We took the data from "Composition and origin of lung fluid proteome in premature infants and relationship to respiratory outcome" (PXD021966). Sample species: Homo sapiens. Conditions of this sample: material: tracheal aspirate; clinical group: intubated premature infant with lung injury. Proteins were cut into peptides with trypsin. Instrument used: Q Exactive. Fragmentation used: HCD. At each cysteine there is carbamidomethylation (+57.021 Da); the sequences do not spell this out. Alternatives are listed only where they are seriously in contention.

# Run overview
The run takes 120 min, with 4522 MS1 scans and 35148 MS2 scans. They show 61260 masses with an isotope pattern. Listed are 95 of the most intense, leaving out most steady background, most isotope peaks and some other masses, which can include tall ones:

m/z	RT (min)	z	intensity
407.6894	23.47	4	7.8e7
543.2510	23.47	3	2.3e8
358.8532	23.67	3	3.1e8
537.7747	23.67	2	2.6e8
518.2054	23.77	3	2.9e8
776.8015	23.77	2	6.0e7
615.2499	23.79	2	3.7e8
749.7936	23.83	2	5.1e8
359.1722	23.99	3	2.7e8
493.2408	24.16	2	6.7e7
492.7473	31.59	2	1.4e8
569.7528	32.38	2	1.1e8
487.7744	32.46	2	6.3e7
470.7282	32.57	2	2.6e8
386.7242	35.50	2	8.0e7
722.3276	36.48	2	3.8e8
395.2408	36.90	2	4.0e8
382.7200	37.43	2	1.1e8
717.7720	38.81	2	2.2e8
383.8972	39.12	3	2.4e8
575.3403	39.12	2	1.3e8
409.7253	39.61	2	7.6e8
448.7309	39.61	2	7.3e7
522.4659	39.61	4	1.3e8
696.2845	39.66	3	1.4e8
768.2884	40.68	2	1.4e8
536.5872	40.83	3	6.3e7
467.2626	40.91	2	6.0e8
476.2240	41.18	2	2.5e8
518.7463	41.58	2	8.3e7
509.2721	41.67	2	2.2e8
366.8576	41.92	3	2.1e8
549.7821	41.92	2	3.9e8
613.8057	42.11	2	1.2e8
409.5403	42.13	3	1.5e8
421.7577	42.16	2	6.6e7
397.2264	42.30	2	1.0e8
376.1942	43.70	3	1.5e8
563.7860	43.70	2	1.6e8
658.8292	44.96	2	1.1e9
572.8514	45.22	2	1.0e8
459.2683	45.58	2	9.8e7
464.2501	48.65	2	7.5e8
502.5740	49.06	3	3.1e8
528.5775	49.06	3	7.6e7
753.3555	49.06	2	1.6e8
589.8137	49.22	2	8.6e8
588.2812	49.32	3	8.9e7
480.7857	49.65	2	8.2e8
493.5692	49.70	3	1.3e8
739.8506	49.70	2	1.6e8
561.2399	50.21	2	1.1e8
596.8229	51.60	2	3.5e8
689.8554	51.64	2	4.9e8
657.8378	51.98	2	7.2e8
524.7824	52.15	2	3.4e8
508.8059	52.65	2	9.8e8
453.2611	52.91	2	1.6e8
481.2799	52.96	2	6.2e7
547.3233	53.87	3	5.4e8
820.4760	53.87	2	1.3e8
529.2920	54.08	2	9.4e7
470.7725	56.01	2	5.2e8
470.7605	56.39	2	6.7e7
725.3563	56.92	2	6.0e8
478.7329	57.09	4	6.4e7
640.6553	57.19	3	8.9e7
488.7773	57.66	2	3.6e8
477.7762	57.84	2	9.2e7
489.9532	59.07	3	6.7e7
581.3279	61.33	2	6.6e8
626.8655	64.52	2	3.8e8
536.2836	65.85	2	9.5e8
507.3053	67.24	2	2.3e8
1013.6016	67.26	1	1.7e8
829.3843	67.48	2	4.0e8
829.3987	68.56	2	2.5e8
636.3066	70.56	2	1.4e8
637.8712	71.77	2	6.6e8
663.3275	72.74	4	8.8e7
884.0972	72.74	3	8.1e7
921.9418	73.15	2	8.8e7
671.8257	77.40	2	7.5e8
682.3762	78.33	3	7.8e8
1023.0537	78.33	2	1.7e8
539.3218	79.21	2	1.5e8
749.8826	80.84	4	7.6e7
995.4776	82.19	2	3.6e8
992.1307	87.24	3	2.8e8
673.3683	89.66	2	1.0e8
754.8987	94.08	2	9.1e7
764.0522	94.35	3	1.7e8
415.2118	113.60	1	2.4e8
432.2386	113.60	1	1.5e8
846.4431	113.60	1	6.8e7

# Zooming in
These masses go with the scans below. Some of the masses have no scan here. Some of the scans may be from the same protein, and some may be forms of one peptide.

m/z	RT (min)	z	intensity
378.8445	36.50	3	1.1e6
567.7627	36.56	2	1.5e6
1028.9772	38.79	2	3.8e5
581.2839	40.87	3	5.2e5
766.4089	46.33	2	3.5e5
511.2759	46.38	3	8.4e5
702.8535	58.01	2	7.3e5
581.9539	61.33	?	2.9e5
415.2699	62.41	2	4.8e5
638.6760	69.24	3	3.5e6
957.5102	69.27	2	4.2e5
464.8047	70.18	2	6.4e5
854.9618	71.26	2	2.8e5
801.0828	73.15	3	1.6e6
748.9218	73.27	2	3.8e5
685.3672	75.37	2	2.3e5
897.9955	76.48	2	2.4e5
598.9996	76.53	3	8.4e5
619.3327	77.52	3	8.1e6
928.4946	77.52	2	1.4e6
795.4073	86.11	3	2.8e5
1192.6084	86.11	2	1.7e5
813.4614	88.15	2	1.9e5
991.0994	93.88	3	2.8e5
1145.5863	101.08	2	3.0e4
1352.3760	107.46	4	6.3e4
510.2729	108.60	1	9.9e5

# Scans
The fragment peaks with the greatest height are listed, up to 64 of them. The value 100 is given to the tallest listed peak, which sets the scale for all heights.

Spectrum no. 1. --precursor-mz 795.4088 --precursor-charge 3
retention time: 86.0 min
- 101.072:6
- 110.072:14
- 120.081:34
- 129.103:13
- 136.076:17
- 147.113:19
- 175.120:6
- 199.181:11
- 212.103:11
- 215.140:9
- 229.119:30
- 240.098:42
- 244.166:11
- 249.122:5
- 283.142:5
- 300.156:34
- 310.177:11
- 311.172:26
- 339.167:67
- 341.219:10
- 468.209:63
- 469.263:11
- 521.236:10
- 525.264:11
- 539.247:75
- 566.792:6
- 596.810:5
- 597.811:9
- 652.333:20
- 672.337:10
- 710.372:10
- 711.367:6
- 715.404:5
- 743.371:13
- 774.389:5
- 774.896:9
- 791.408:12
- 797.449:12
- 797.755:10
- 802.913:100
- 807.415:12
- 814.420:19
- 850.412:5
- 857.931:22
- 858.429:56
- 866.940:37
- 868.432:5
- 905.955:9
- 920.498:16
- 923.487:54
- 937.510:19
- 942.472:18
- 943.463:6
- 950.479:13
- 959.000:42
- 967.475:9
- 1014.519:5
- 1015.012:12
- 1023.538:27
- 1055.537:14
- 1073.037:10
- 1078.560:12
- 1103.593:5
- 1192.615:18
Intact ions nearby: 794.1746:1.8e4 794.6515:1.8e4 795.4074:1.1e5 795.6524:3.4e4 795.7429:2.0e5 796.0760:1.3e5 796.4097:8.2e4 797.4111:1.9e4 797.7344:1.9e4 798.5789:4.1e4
Shortlist:
- (pyro)-QQVEALQGQVQHLQAAFSQYK (confidence 99%)
Protein: Pulmonary surfactant-associated protein D (SFTPD, P35247)
Assignments: 147.11: y1, 310.18: y2, 525.26: y4, 672.34: y5, 743.37: y6, 814.42: y7, 942.47: y8, 1055.54: y9, 596.81: y10^2+, 710.37: y12^2+, 802.91: y14^2+, 866.94: y15^2+, 923.49: y16^2+, 959.00: y17^2+, 1023.54: y18^2+, 240.10: b2, 339.17: b3, 468.21: b4, 539.25: b5, 652.33: b6, 1192.62: b11, 129.10: y1-H2O, 857.93: y15-H2O^2+, 858.43: y15-NH3^2+, 950.48: y17-NH3^2+, 1014.52: y18-H2O^2+, 1015.01: y18-NH3^2+, 521.24: b5-H2O, 212.10: a2, 311.17: a3, 229.12: internal VE, 300.16: internal VEA, 101.07: Q immonium, 110.07: H immonium, 120.08: F immonium, 136.08: Y immonium

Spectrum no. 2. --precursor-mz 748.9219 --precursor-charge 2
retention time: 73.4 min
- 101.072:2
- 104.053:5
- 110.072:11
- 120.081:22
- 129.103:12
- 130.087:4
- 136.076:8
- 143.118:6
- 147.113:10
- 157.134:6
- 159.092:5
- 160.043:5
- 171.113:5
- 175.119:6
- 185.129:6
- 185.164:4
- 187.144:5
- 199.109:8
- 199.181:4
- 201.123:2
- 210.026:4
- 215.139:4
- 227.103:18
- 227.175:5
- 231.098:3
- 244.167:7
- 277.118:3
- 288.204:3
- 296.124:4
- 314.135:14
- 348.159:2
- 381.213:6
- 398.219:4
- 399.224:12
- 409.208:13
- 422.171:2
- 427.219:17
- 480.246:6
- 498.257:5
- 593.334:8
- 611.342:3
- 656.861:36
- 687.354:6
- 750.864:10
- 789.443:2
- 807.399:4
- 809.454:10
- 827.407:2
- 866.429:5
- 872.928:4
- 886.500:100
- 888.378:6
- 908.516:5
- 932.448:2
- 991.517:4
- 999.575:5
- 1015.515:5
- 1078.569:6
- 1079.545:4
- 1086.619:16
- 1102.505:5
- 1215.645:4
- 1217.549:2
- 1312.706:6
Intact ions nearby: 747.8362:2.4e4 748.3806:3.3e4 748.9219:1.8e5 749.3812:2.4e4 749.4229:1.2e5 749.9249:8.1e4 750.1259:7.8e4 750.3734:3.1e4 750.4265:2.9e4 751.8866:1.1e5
Shortlist:
- IAPESIPSLEALTR (confidence 99%)
Protein: Surfactant protein C (SFTPC, P11686)
Assignments: 175.12: y1, 789.44: y7, 886.50: y8, 999.58: y9, 1086.62: y10, 1215.65: y11, 1312.71: y12, 656.86: y12^2+, 185.13: b2, 498.26: b5, 611.34: b6, 908.52: b9, 480.25: b5-H2O, 593.33: b6-H2O, 157.13: a2, 187.14: internal LT-CO, 199.11: internal PE-CO, 201.12: internal SI, 215.14: internal LT, 227.10: internal PE, 296.12: internal PES-H2O, 314.14: internal PES, 427.22: internal PESI

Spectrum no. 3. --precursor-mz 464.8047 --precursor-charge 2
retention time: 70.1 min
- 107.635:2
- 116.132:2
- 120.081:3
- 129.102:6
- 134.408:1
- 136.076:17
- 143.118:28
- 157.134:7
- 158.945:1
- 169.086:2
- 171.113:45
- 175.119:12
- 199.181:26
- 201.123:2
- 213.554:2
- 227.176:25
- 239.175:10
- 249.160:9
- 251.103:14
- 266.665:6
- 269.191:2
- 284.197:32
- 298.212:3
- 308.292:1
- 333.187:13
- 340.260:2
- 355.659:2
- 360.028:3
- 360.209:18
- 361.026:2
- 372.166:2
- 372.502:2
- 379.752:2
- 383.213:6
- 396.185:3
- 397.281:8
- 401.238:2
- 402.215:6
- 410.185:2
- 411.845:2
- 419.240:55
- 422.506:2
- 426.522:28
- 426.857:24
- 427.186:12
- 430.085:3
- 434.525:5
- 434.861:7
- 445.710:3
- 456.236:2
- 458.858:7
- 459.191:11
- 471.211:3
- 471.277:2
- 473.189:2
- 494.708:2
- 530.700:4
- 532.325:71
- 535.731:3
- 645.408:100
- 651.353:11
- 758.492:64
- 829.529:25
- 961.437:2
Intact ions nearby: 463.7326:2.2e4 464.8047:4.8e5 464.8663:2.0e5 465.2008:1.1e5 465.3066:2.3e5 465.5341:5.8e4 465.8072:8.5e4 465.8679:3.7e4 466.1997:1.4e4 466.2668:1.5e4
Shortlist:
- VAIIIPFR (confidence 98%)
Protein: Beta-1,4-galactosyltransferase 1 (B4GALT1, P15291) (or a close relative)
Assignments: 175.12: y1, 419.24: y3, 532.33: y4, 266.67: y4^2+, 645.41: y5, 758.49: y6, 379.75: y6^2+, 829.53: y7, 171.11: b2, 284.20: b3, 397.28: b4, 402.22: y3-NH3, 143.12: a2, 199.18: internal II-CO, 227.18: internal II, 298.21: internal AII, 340.26: internal III, 120.08: F immonium

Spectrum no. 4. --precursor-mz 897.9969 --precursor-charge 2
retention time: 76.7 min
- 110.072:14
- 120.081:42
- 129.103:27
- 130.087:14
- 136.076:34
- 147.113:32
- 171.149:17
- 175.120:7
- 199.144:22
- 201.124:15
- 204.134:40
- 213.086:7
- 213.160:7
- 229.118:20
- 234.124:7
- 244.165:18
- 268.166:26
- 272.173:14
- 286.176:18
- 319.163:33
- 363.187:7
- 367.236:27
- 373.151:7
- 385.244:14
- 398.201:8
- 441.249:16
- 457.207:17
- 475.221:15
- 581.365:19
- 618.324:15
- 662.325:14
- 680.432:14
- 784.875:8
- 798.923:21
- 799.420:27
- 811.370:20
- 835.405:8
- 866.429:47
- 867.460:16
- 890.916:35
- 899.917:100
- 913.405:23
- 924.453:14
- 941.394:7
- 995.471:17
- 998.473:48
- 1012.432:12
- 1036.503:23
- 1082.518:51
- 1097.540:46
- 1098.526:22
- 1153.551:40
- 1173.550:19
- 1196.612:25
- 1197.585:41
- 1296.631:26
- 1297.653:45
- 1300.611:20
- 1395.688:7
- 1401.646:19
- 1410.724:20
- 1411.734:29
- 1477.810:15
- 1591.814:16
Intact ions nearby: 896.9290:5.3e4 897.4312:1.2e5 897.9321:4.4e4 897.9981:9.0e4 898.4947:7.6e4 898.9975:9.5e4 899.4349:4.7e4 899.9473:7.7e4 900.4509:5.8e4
Shortlist:
- VVSVLTVVHQDWLN(deam)GK (confidence 99%)
Protein: Immunoglobulin heavy constant gamma 2 (IGHG2, P01859)
Assignments: 147.11: y1, 204.13: y2, 319.16: y3, 618.32: y5, 998.47: y8, 1097.54: y9, 1196.61: y10, 1297.65: y11, 798.92: y14^2+, 199.14: b2, 286.18: b3, 385.24: b4, 129.10: y1-H2O, 130.09: y1-NH3, 268.17: b3-H2O, 367.24: b4-H2O, 581.37: b6-H2O, 680.43: b7-H2O, 171.15: a2, 110.07: H immonium, 799.42: y14^2+ isotope

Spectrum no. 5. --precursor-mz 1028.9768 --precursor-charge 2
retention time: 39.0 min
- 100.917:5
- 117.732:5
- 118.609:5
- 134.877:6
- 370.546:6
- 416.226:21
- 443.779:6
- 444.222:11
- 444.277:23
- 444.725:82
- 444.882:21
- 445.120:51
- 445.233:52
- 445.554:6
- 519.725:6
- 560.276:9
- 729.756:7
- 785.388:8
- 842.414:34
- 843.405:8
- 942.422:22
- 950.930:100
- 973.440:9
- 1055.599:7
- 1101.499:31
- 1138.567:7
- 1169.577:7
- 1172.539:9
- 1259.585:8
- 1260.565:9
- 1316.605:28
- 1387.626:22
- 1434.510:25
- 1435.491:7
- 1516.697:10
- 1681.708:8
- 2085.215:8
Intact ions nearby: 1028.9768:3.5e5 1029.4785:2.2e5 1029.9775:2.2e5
Shortlist:
- GVP(ox)GNTGAAGSAGAMGPQGSP(ox)GAR (confidence 35%)
Protein: Pulmonary surfactant-associated protein D (SFTPD, P35247), if the peptide is right
Assignments: 416.23: y4, 560.28: y6, 785.39: y8, 842.41: y9, 973.44: y10, 1101.50: y12, 1172.54: y13, 1259.59: y14, 1316.61: y15, 1387.63: y16, 950.93: y22^2+, 942.42: y22-NH3^2+

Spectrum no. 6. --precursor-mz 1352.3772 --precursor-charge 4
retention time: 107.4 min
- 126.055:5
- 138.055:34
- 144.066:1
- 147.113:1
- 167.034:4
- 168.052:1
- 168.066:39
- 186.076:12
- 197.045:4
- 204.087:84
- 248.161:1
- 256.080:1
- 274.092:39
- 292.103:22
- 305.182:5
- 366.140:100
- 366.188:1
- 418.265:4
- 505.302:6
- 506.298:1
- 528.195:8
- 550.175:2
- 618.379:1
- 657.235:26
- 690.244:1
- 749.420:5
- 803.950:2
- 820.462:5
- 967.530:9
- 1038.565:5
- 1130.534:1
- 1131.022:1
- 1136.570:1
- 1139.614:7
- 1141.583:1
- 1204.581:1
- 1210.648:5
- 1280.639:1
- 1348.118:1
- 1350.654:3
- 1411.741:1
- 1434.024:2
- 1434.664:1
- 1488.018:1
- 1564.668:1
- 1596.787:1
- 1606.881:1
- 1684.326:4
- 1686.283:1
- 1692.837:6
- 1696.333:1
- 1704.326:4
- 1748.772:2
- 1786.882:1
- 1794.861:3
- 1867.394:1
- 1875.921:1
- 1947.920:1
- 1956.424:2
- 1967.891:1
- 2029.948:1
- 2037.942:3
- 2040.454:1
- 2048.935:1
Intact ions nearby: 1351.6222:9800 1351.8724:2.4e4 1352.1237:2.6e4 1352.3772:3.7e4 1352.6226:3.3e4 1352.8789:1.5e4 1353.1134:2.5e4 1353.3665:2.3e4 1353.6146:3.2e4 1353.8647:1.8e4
Shortlist: not identified

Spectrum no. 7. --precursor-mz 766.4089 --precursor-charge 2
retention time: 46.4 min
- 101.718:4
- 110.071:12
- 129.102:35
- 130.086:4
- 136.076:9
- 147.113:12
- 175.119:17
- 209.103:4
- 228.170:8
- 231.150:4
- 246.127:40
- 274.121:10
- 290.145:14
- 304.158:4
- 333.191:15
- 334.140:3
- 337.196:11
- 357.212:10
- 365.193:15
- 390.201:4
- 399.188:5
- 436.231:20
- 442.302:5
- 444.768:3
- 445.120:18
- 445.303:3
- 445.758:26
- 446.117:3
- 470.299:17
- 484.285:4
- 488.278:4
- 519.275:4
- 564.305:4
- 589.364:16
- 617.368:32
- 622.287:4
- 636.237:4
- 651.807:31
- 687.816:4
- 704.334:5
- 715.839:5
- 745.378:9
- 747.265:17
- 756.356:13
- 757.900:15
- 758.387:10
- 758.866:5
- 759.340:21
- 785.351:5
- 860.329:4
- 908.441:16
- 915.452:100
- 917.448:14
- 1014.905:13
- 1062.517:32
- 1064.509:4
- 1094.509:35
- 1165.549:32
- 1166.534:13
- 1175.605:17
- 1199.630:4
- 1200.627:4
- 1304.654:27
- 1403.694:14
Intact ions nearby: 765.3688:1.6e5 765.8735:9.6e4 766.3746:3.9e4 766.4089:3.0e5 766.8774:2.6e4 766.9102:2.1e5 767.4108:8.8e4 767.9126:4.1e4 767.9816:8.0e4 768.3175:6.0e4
Shortlist:
- KVELFPNGQSVGEK (confidence 99%)
Protein: Pulmonary surfactant-associated protein D (SFTPD, P35247)
Assignments: 147.11: y1, 519.28: y5, 915.45: y9, 1062.52: y10, 1175.61: y11, 1304.65: y12, 1403.69: y13, 228.17: b2, 357.21: b3, 470.30: b4, 617.37: b5, 1199.63: b11, 129.10: y1-H2O, 130.09: y1-NH3, 442.30: a4, 757.90: precursor-NH3^2+, 390.20: internal ELF, 1200.63: b11 isotope

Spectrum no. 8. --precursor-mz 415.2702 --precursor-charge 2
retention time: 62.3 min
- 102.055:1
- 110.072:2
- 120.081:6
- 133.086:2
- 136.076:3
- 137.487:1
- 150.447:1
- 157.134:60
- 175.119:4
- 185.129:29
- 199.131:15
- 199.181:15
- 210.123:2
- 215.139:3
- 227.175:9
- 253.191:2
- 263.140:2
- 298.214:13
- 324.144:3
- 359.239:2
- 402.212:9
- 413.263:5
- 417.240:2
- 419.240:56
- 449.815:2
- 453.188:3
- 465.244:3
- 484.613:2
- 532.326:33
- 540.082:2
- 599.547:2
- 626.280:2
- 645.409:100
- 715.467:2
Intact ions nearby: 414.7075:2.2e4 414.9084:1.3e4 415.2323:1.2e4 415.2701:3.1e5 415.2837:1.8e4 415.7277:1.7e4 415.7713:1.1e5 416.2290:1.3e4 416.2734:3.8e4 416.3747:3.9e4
Relative to scan 3, the neutral mass is about 99.07 Da lighter. Recurring here: scan 3's y1, y3, y4 and y5. Shifted by that mass: scan 3's b3 to 185.13 (b2 here), b4 to 298.21 (b3 here).
Shortlist:
- AIIIPFR (confidence 90%)
Protein: Beta-1,4-galactosyltransferase 1 (B4GALT1, P15291) (or a close relative)
Assignments: 175.12: y1, 419.24: y3, 532.33: y4, 645.41: y5, 185.13: b2, 298.21: b3, 402.21: y3-NH3, 157.13: a2, 199.18: internal II-CO, 227.18: internal II, 120.08: F immonium

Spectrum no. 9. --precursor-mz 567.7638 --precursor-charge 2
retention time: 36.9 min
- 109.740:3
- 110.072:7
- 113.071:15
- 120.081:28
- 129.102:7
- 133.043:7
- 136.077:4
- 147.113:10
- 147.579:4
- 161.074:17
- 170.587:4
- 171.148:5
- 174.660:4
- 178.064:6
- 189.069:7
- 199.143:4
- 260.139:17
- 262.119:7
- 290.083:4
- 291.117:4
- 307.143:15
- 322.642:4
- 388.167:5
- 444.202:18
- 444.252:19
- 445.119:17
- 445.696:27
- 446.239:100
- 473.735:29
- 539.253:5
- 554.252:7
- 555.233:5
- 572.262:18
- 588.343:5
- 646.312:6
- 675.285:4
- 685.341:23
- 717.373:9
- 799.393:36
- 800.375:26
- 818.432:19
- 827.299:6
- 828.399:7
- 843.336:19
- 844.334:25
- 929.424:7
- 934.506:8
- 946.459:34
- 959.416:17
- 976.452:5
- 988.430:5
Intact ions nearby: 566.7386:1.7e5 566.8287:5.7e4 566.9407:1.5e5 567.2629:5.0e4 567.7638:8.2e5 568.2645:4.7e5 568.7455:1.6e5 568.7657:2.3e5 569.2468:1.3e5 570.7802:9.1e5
Shortlist:
- GMFNIQHCK (confidence 99%)
Protein: Alpha-1-antitrypsin (SERPINA1, P01009)
Assignments: 147.11: y1, 307.14: y2, 444.20: y3, 572.26: y4, 685.34: y5, 799.39: y6, 946.46: y7, 473.74: y7^2+, 539.25: y8^2+, 189.07: b2, 988.43: b8, 129.10: y1-H2O, 554.25: y4-H2O, 555.23: y4-NH3, 929.42: y7-NH3, 161.07: a2, 110.07: H immonium, 120.08: F immonium, 133.04: C(cam) immonium

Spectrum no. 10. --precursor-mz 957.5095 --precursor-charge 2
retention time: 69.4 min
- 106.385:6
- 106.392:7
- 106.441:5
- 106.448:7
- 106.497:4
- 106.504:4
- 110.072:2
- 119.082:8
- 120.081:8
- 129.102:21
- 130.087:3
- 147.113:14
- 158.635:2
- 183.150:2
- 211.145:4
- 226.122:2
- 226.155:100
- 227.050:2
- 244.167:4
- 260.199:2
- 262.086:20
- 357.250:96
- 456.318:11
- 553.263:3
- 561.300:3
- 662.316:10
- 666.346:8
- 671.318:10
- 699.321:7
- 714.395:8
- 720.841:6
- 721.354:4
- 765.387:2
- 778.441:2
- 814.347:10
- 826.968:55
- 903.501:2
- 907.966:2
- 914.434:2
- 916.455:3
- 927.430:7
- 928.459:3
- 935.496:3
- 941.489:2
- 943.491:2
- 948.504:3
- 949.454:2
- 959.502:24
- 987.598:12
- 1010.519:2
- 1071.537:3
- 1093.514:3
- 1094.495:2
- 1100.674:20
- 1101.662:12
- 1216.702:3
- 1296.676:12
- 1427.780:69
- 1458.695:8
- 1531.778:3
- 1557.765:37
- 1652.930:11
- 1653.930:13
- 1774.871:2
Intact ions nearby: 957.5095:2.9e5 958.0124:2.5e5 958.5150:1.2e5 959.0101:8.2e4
Shortlist:
- TCPKPDDLPFSTVVPLK (confidence 99%)
Protein: Beta-2-glycoprotein 1 (APOH, P02749)
Assignments: 147.11: y1, 260.20: y2, 357.25: y3, 456.32: y4, 987.60: y9, 1100.67: y10, 1427.78: y13, 714.40: y13^2+, 778.44: y14^2+, 1652.93: y15, 826.97: y15^2+, 262.09: b2, 699.32: b6, 814.35: b7, 927.43: b8, 1458.70: b13, 1557.77: b14, 129.10: y1-H2O, 130.09: y1-NH3, 671.32: b12-H2O^2+, 720.84: b13-H2O^2+, 948.50: precursor-H2O^2+, 183.15: internal LP-CO, 211.15: internal LP, 226.16: internal PK, 553.26: internal PKPDD, 666.35: internal PKPDDL, 120.08: F immonium, 1653.93: y15 isotope

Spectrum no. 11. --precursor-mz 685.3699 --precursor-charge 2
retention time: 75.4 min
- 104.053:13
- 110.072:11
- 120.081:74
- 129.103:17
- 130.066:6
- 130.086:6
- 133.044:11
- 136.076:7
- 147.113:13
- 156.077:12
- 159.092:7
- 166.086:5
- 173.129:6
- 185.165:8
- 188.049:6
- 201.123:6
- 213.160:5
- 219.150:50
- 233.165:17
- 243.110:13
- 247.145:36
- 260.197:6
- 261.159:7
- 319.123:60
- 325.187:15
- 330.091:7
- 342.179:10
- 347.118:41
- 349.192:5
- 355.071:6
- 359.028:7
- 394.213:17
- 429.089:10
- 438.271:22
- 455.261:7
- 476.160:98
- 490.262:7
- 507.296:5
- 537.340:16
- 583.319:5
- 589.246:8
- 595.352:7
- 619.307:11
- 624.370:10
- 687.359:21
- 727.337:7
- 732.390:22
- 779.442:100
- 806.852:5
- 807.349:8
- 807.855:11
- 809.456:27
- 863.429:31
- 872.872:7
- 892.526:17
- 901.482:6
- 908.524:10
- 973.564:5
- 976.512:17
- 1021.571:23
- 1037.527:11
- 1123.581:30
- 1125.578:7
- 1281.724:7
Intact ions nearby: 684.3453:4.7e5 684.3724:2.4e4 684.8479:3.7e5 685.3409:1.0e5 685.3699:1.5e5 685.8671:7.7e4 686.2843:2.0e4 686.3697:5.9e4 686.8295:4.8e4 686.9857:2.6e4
Shortlist:
- FVFLMIEQNTK (confidence 99%)
Protein: Alpha-1-antitrypsin (SERPINA1, P01009)
Assignments: 147.11: y1, 490.26: y4, 619.31: y5, 732.39: y6, 863.43: y7, 976.51: y8, 1123.58: y9, 247.15: b2, 394.21: b3, 507.30: b4, 129.10: y1-H2O, 130.09: y1-NH3, 219.15: a2, 104.05: M immonium, 120.08: F immonium

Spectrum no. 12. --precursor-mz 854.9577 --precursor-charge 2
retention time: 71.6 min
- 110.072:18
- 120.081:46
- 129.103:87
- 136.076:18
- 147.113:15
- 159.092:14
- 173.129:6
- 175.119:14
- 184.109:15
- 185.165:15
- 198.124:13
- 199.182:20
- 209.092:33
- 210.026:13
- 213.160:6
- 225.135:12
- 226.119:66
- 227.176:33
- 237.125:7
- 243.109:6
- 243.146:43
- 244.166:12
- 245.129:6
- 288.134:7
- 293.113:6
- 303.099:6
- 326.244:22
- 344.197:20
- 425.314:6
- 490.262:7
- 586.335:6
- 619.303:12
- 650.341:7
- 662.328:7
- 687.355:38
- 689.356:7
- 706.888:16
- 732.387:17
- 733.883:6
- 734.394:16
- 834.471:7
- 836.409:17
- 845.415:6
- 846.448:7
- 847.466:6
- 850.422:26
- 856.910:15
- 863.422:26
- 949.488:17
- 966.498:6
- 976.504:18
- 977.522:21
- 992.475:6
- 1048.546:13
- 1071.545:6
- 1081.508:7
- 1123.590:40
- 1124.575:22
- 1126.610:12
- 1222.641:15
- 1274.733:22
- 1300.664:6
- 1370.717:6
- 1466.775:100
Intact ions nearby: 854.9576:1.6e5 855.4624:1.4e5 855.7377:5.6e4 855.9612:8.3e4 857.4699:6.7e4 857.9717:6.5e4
Compared with scan 11, this peptide measures about 339.18 Da heavier. Recurring here: that scan's y1, y4, y5, y6, y7, y8 and y9. Moved by the same mass: that scan's b2 to 586.34 (b5 here).
Shortlist:
- NKPFVFLMIEQNTK (confidence 99%)
Protein: Alpha-1-antitrypsin (SERPINA1, P01009)
Assignments: 147.11: y1, 490.26: y4, 619.30: y5, 732.39: y6, 863.42: y7, 976.50: y8, 1123.59: y9, 1222.64: y10, 1466.78: y12, 733.88: y12^2+, 243.15: b2, 586.34: b5, 977.52: b8, 129.10: y1-H2O, 344.20: y3-H2O, 845.42: y7-H2O, 225.14: b2-H2O, 226.12: b2-NH3, 846.45: precursor-NH3^2+, 243.11: internal QN, 245.13: internal PF, 120.08: F immonium

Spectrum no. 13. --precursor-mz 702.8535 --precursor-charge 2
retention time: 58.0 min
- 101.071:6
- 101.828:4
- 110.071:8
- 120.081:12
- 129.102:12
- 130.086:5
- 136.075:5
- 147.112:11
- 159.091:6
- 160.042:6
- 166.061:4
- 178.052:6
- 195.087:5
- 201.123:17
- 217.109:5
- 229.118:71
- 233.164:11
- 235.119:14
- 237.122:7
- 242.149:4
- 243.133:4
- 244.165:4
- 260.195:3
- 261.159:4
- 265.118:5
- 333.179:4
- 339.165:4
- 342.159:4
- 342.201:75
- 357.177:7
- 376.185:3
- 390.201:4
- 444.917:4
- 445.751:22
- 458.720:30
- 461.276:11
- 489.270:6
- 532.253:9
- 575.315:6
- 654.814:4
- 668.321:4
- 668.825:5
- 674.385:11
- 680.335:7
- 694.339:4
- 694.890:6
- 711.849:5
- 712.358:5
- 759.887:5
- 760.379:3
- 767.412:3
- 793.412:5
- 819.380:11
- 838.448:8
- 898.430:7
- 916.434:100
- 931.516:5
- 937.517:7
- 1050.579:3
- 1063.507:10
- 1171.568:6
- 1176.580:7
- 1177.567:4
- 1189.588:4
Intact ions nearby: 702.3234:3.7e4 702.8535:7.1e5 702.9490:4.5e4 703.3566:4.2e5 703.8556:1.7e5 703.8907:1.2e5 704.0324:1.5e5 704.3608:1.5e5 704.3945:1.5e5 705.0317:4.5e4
Shortlist:
- VELFPN(deam)GQSVGEK (confidence 95%)
Protein: Pulmonary surfactant-associated protein D (SFTPD, P35247)
Assignments: 147.11: y1, 333.18: y3, 819.38: y8, 916.43: y9, 458.72: y9^2+, 1063.51: y10, 532.25: y10^2+, 1176.58: y11, 229.12: b2, 342.20: b3, 489.27: b4, 129.10: y1-H2O, 130.09: y1-NH3, 898.43: y9-H2O, 201.12: a2, 461.28: a4, 694.34: precursor-NH3^2+, 233.16: internal LF-CO, 243.13: internal EL, 261.16: internal LF, 390.20: internal ELF, 101.07: Q immonium, 120.08: F immonium

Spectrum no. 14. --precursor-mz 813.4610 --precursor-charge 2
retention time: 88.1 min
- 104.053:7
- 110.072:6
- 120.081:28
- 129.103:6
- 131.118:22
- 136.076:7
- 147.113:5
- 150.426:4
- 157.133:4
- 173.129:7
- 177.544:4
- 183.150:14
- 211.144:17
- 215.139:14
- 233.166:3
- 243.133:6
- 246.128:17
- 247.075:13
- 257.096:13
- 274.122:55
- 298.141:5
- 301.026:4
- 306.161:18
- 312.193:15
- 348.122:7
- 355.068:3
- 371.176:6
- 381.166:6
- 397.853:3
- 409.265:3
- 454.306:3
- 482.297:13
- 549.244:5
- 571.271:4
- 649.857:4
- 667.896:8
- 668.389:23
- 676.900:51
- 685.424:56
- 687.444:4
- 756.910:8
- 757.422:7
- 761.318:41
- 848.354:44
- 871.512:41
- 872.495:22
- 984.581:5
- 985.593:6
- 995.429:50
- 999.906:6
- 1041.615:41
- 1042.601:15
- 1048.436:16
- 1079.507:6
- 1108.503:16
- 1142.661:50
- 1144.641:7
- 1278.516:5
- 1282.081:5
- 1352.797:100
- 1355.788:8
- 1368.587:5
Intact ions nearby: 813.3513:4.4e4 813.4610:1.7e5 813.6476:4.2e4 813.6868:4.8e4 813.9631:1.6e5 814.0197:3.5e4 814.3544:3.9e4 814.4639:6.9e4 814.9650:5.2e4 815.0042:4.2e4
Shortlist:
- ICPLTGLWPINTLK (confidence 99%)
Protein: Beta-2-glycoprotein 1 (APOH, P02749)
Assignments: 147.11: y1, 685.42: y6, 871.51: y7, 984.58: y8, 1041.62: y9, 1142.66: y10, 1352.80: y12, 676.90: y12^2+, 756.91: y13^2+, 274.12: b2, 371.18: b3, 129.10: y1-H2O, 668.39: y6-NH3, 667.90: y12-H2O^2+, 246.13: a2, 183.15: internal PL-CO, 211.14: internal PL, 215.14: internal LT, 312.19: internal PLT, 482.30: internal PLTGL

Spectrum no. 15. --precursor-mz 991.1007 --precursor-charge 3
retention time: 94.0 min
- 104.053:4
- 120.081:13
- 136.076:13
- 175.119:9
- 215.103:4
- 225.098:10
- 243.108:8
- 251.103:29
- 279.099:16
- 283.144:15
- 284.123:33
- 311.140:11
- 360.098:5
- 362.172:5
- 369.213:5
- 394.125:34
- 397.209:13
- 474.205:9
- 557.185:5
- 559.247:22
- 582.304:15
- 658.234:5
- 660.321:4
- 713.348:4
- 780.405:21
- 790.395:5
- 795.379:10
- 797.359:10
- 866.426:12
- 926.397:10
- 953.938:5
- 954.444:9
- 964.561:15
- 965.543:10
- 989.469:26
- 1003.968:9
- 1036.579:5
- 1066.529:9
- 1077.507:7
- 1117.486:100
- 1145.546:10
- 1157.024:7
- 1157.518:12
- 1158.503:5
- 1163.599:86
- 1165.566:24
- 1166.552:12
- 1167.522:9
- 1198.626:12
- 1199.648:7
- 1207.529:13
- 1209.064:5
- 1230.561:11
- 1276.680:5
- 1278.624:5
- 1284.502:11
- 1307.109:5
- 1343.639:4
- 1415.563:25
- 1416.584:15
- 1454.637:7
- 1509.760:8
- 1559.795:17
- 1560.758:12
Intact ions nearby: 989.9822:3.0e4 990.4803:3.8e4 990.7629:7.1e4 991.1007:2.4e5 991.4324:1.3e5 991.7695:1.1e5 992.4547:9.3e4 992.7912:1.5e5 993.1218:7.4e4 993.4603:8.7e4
Shortlist:
- DYDYTCFVFSDVDLIPMNDHNAYR at M+1 (confidence 90%)
Protein: Beta-1,4-galactosyltransferase 1 (B4GALT1, P15291)
Assignments: 175.12: y1, 660.32: y5, 1117.49: y9, 559.25: y9^2+, 1230.56: y10, 1343.64: y11, 953.94: y16^2+, 1157.02: y19^2+, 1207.53: y20^2+, 279.10: b2, 394.13: b3, 557.19: b4, 658.23: b5, 251.10: a2, 104.05: M immonium, 120.08: F immonium, 136.08: Y immonium, 954.44: y16^2+ isotope, 1157.52: y19^2+ isotope

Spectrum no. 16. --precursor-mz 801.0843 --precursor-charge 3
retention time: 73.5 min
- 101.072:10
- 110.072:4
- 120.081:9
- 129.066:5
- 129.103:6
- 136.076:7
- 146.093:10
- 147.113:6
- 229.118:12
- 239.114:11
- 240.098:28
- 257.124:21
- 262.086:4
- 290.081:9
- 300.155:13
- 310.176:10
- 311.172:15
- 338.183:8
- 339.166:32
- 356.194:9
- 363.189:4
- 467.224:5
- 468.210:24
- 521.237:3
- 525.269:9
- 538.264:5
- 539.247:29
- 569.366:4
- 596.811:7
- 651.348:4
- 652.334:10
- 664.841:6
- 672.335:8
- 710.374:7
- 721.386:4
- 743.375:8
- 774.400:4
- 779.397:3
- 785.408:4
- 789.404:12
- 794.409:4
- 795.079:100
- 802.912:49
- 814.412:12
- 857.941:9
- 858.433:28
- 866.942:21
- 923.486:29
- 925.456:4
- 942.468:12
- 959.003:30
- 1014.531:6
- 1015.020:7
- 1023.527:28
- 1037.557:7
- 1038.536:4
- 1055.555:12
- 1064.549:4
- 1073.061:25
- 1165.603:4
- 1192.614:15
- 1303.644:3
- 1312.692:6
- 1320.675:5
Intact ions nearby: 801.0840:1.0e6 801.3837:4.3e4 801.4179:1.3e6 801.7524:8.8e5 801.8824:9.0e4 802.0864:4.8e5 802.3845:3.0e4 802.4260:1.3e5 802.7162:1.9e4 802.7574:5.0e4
Compared with scan 1, this peptide measures about 17.03 Da heavier. Recurring here: that scan's y9, y10^2+, y12^2+, y14^2+, y15^2+, y16^2+, y17^2+ and y18^2+. Shifted by that mass: scan 1's b2 to 257.12, b3 to 356.19.
Shortlist:
- QQVEALQGQVQHLQAAFSQYK (confidence 99%)
Protein: Pulmonary surfactant-associated protein D (SFTPD, P35247)
Assignments: 147.11: y1, 310.18: y2, 525.27: y4, 672.34: y5, 743.38: y6, 814.41: y7, 942.47: y8, 1055.56: y9, 1192.61: y10, 596.81: y10^2+, 1320.68: y11, 710.37: y12^2+, 774.40: y13^2+, 802.91: y14^2+, 866.94: y15^2+, 923.49: y16^2+, 959.00: y17^2+, 1023.53: y18^2+, 1073.06: y19^2+, 257.12: b2, 356.19: b3, 129.10: y1-H2O, 363.19: y6-H2O^2+, 1038.54: y9-NH3, 1303.64: y11-NH3, 857.94: y15-H2O^2+, 858.43: y15-NH3^2+, 1015.02: y18-NH3^2+, 239.11: b2-H2O, 240.10: b2-NH3, 338.18: b3-H2O, 339.17: b3-NH3, 467.22: b4-H2O, 468.21: b4-NH3, 538.26: b5-H2O, 539.25: b5-NH3, 651.35: b6-H2O, 652.33: b6-NH3, 1064.55: b10-NH3, 664.84: b12-H2O^2+, 721.39: b13-H2O^2+, 785.41: b14-H2O^2+, 101.07: a1, 795.08: precursor-H2O^3+, 229.12: internal VE, 300.16: internal VEA, 110.07: H immonium, 120.08: F immonium, 136.08: Y immonium

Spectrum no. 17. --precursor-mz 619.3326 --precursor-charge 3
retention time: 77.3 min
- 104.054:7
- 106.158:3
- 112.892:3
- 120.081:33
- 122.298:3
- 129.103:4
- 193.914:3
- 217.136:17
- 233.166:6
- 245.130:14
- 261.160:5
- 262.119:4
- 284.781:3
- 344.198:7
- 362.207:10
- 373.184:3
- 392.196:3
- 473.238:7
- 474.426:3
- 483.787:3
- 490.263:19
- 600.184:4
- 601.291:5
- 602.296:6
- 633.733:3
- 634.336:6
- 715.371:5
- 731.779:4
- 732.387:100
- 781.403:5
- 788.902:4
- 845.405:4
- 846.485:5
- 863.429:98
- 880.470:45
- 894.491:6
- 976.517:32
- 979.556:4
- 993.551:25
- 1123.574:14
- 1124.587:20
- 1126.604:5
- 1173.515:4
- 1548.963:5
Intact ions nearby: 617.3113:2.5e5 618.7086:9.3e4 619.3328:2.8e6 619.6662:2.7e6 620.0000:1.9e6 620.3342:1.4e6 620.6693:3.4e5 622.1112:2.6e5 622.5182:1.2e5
Compared with scan 12, the neutral mass is about 147.08 Da heavier. Recurring here: scan 12's y4, y6, y7, y8 and y9. Shifted by that mass: scan 12's b8 to 1124.59 (b9 here).
Shortlist:
- FNKPFVFLMIEQNTK (confidence 99%)
Protein: Alpha-1-antitrypsin (SERPINA1, P01009)
Assignments: 362.21: y3, 490.26: y4, 732.39: y6, 863.43: y7, 976.52: y8, 1123.57: y9, 262.12: b2, 634.34: b5, 880.47: b7, 993.55: b8, 1124.59: b9, 129.10: y1-H2O, 344.20: y3-H2O, 473.24: y4-NH3, 601.29: y5-H2O, 715.37: y6-NH3, 845.41: y7-H2O, 373.18: b3-NH3, 233.17: internal FL-CO, 245.13: internal PF, 261.16: internal FL, 104.05: M immonium, 120.08: F immonium

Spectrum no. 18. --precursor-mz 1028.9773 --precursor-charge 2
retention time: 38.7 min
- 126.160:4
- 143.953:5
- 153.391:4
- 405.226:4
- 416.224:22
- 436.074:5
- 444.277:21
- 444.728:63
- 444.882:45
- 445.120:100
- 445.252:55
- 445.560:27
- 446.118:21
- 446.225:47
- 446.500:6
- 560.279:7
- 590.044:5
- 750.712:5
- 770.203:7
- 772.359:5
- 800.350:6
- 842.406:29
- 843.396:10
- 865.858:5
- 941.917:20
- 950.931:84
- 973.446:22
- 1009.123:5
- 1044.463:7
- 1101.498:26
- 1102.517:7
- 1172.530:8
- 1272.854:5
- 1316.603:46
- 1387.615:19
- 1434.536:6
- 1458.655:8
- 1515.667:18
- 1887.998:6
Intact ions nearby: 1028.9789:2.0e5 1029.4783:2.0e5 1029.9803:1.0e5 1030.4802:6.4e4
Shortlist:
- GVP(ox)GNTGAAGSAGAMGPQGSP(ox)GAR (confidence 35%)
Protein: Pulmonary surfactant-associated protein D (SFTPD, P35247), if the peptide is right
Assignments: 416.22: y4, 560.28: y6, 842.41: y9, 973.45: y10, 1044.46: y11, 1101.50: y12, 1172.53: y13, 1316.60: y15, 1387.62: y16, 1458.66: y17, 1515.67: y18, 950.93: y22^2+, 800.35: y19-NH3^2+, 941.92: y22-H2O^2+

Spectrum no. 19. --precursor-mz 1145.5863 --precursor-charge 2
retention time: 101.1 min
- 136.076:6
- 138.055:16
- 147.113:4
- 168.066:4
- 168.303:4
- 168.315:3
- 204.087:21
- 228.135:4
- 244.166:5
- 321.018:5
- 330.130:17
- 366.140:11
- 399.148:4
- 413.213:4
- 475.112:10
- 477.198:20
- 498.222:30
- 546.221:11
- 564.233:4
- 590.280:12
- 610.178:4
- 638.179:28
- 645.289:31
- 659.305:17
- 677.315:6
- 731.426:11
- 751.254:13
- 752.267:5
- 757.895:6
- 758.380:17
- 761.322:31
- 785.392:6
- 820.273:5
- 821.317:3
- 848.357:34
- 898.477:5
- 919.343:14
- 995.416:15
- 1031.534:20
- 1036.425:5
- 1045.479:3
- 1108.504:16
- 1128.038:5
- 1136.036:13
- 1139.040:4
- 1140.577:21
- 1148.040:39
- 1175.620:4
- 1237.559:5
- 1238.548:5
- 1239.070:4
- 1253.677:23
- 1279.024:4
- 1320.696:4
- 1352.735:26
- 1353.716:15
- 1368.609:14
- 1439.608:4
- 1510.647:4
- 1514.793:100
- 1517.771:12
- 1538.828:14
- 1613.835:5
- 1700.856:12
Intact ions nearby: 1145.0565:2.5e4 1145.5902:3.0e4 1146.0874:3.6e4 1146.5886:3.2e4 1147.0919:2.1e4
Shortlist:
- DDVFLSVPCILGQN(deam)GISDLVK (confidence 85%)
Protein: L-lactate dehydrogenase A chain (LDHA, P00338)
Assignments: 147.11: y1, 731.43: y7, 1031.53: y10, 1514.79: y14, 757.90: y14^2+, 1613.84: y15, 1700.86: y16, 330.13: b3, 477.20: b4, 590.28: b5, 677.32: b6, 898.48: y17-H2O^2+, 659.31: b6-H2O, 758.38: b7-H2O

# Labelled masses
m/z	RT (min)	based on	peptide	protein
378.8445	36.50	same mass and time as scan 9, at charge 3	GMFNIQHCK	SERPINA1
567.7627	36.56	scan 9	GMFNIQHCK	SERPINA1
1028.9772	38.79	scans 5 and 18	GVP(ox)GNTGAAGSAGAMGPQGSP(ox)GAR (only a guess)	SFTPD, if the peptide is right
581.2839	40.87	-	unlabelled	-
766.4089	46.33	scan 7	KVELFPNGQSVGEK	SFTPD
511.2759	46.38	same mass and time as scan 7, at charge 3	KVELFPNGQSVGEK	SFTPD
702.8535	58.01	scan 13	VELFPN(deam)GQSVGEK	SFTPD
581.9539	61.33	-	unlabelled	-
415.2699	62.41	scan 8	AIIIPFR	B4GALT1 (or a close relative)
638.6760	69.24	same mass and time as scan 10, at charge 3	TCPKPDDLPFSTVVPLK	APOH
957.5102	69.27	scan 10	TCPKPDDLPFSTVVPLK	APOH
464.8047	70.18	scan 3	VAIIIPFR	B4GALT1 (or a close relative)
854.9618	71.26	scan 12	NKPFVFLMIEQNTK	SERPINA1
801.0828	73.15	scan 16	QQVEALQGQVQHLQAAFSQYK	SFTPD
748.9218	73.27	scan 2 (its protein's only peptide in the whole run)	IAPESIPSLEALTR	SFTPC (rests on one peptide)
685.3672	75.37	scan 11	FVFLMIEQNTK	SERPINA1
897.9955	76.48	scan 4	VVSVLTVVHQDWLN(deam)GK	IGHG2
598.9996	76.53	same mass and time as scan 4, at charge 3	VVSVLTVVHQDWLN(deam)GK	IGHG2
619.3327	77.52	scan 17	FNKPFVFLMIEQNTK	SERPINA1
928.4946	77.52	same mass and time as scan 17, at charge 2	FNKPFVFLMIEQNTK	SERPINA1
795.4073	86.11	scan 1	(pyro)-QQVEALQGQVQHLQAAFSQYK	SFTPD
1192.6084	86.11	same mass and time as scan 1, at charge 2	(pyro)-QQVEALQGQVQHLQAAFSQYK	SFTPD
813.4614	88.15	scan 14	ICPLTGLWPINTLK	APOH
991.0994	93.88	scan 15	DYDYTCFVFSDVDLIPMNDHNAYR at M+1	B4GALT1
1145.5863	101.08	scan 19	DDVFLSVPCILGQN(deam)GISDLVK	LDHA
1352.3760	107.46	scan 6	unlabelled	-
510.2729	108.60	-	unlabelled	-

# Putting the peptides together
- Scans 1, 7, 13 and 16: 3 peptides of Pulmonary surfactant-associated protein D (SFTPD, P35247). These scans cover residues 229-263 of its 375 residues. Scans 5 and 18 may belong here too.
- Scans 3, 8 and 15: 3 peptides of Beta-1,4-galactosyltransferase 1 (B4GALT1, P15291). These scans cover residues 178-185 and 238-261 of its 398 residues. 2 of the peptides could also come from a close relative.
- Scans 9, 11, 12 and 17: 4 peptides of Alpha-1-antitrypsin (SERPINA1, P01009). These scans cover residues 249-257 and 390-404 of its 418 residues.
- Scans 10 and 14: 2 peptides of Beta-2-glycoprotein 1 (APOH, P02749). These scans cover residues 22-38 and 65-78 of its 345 residues.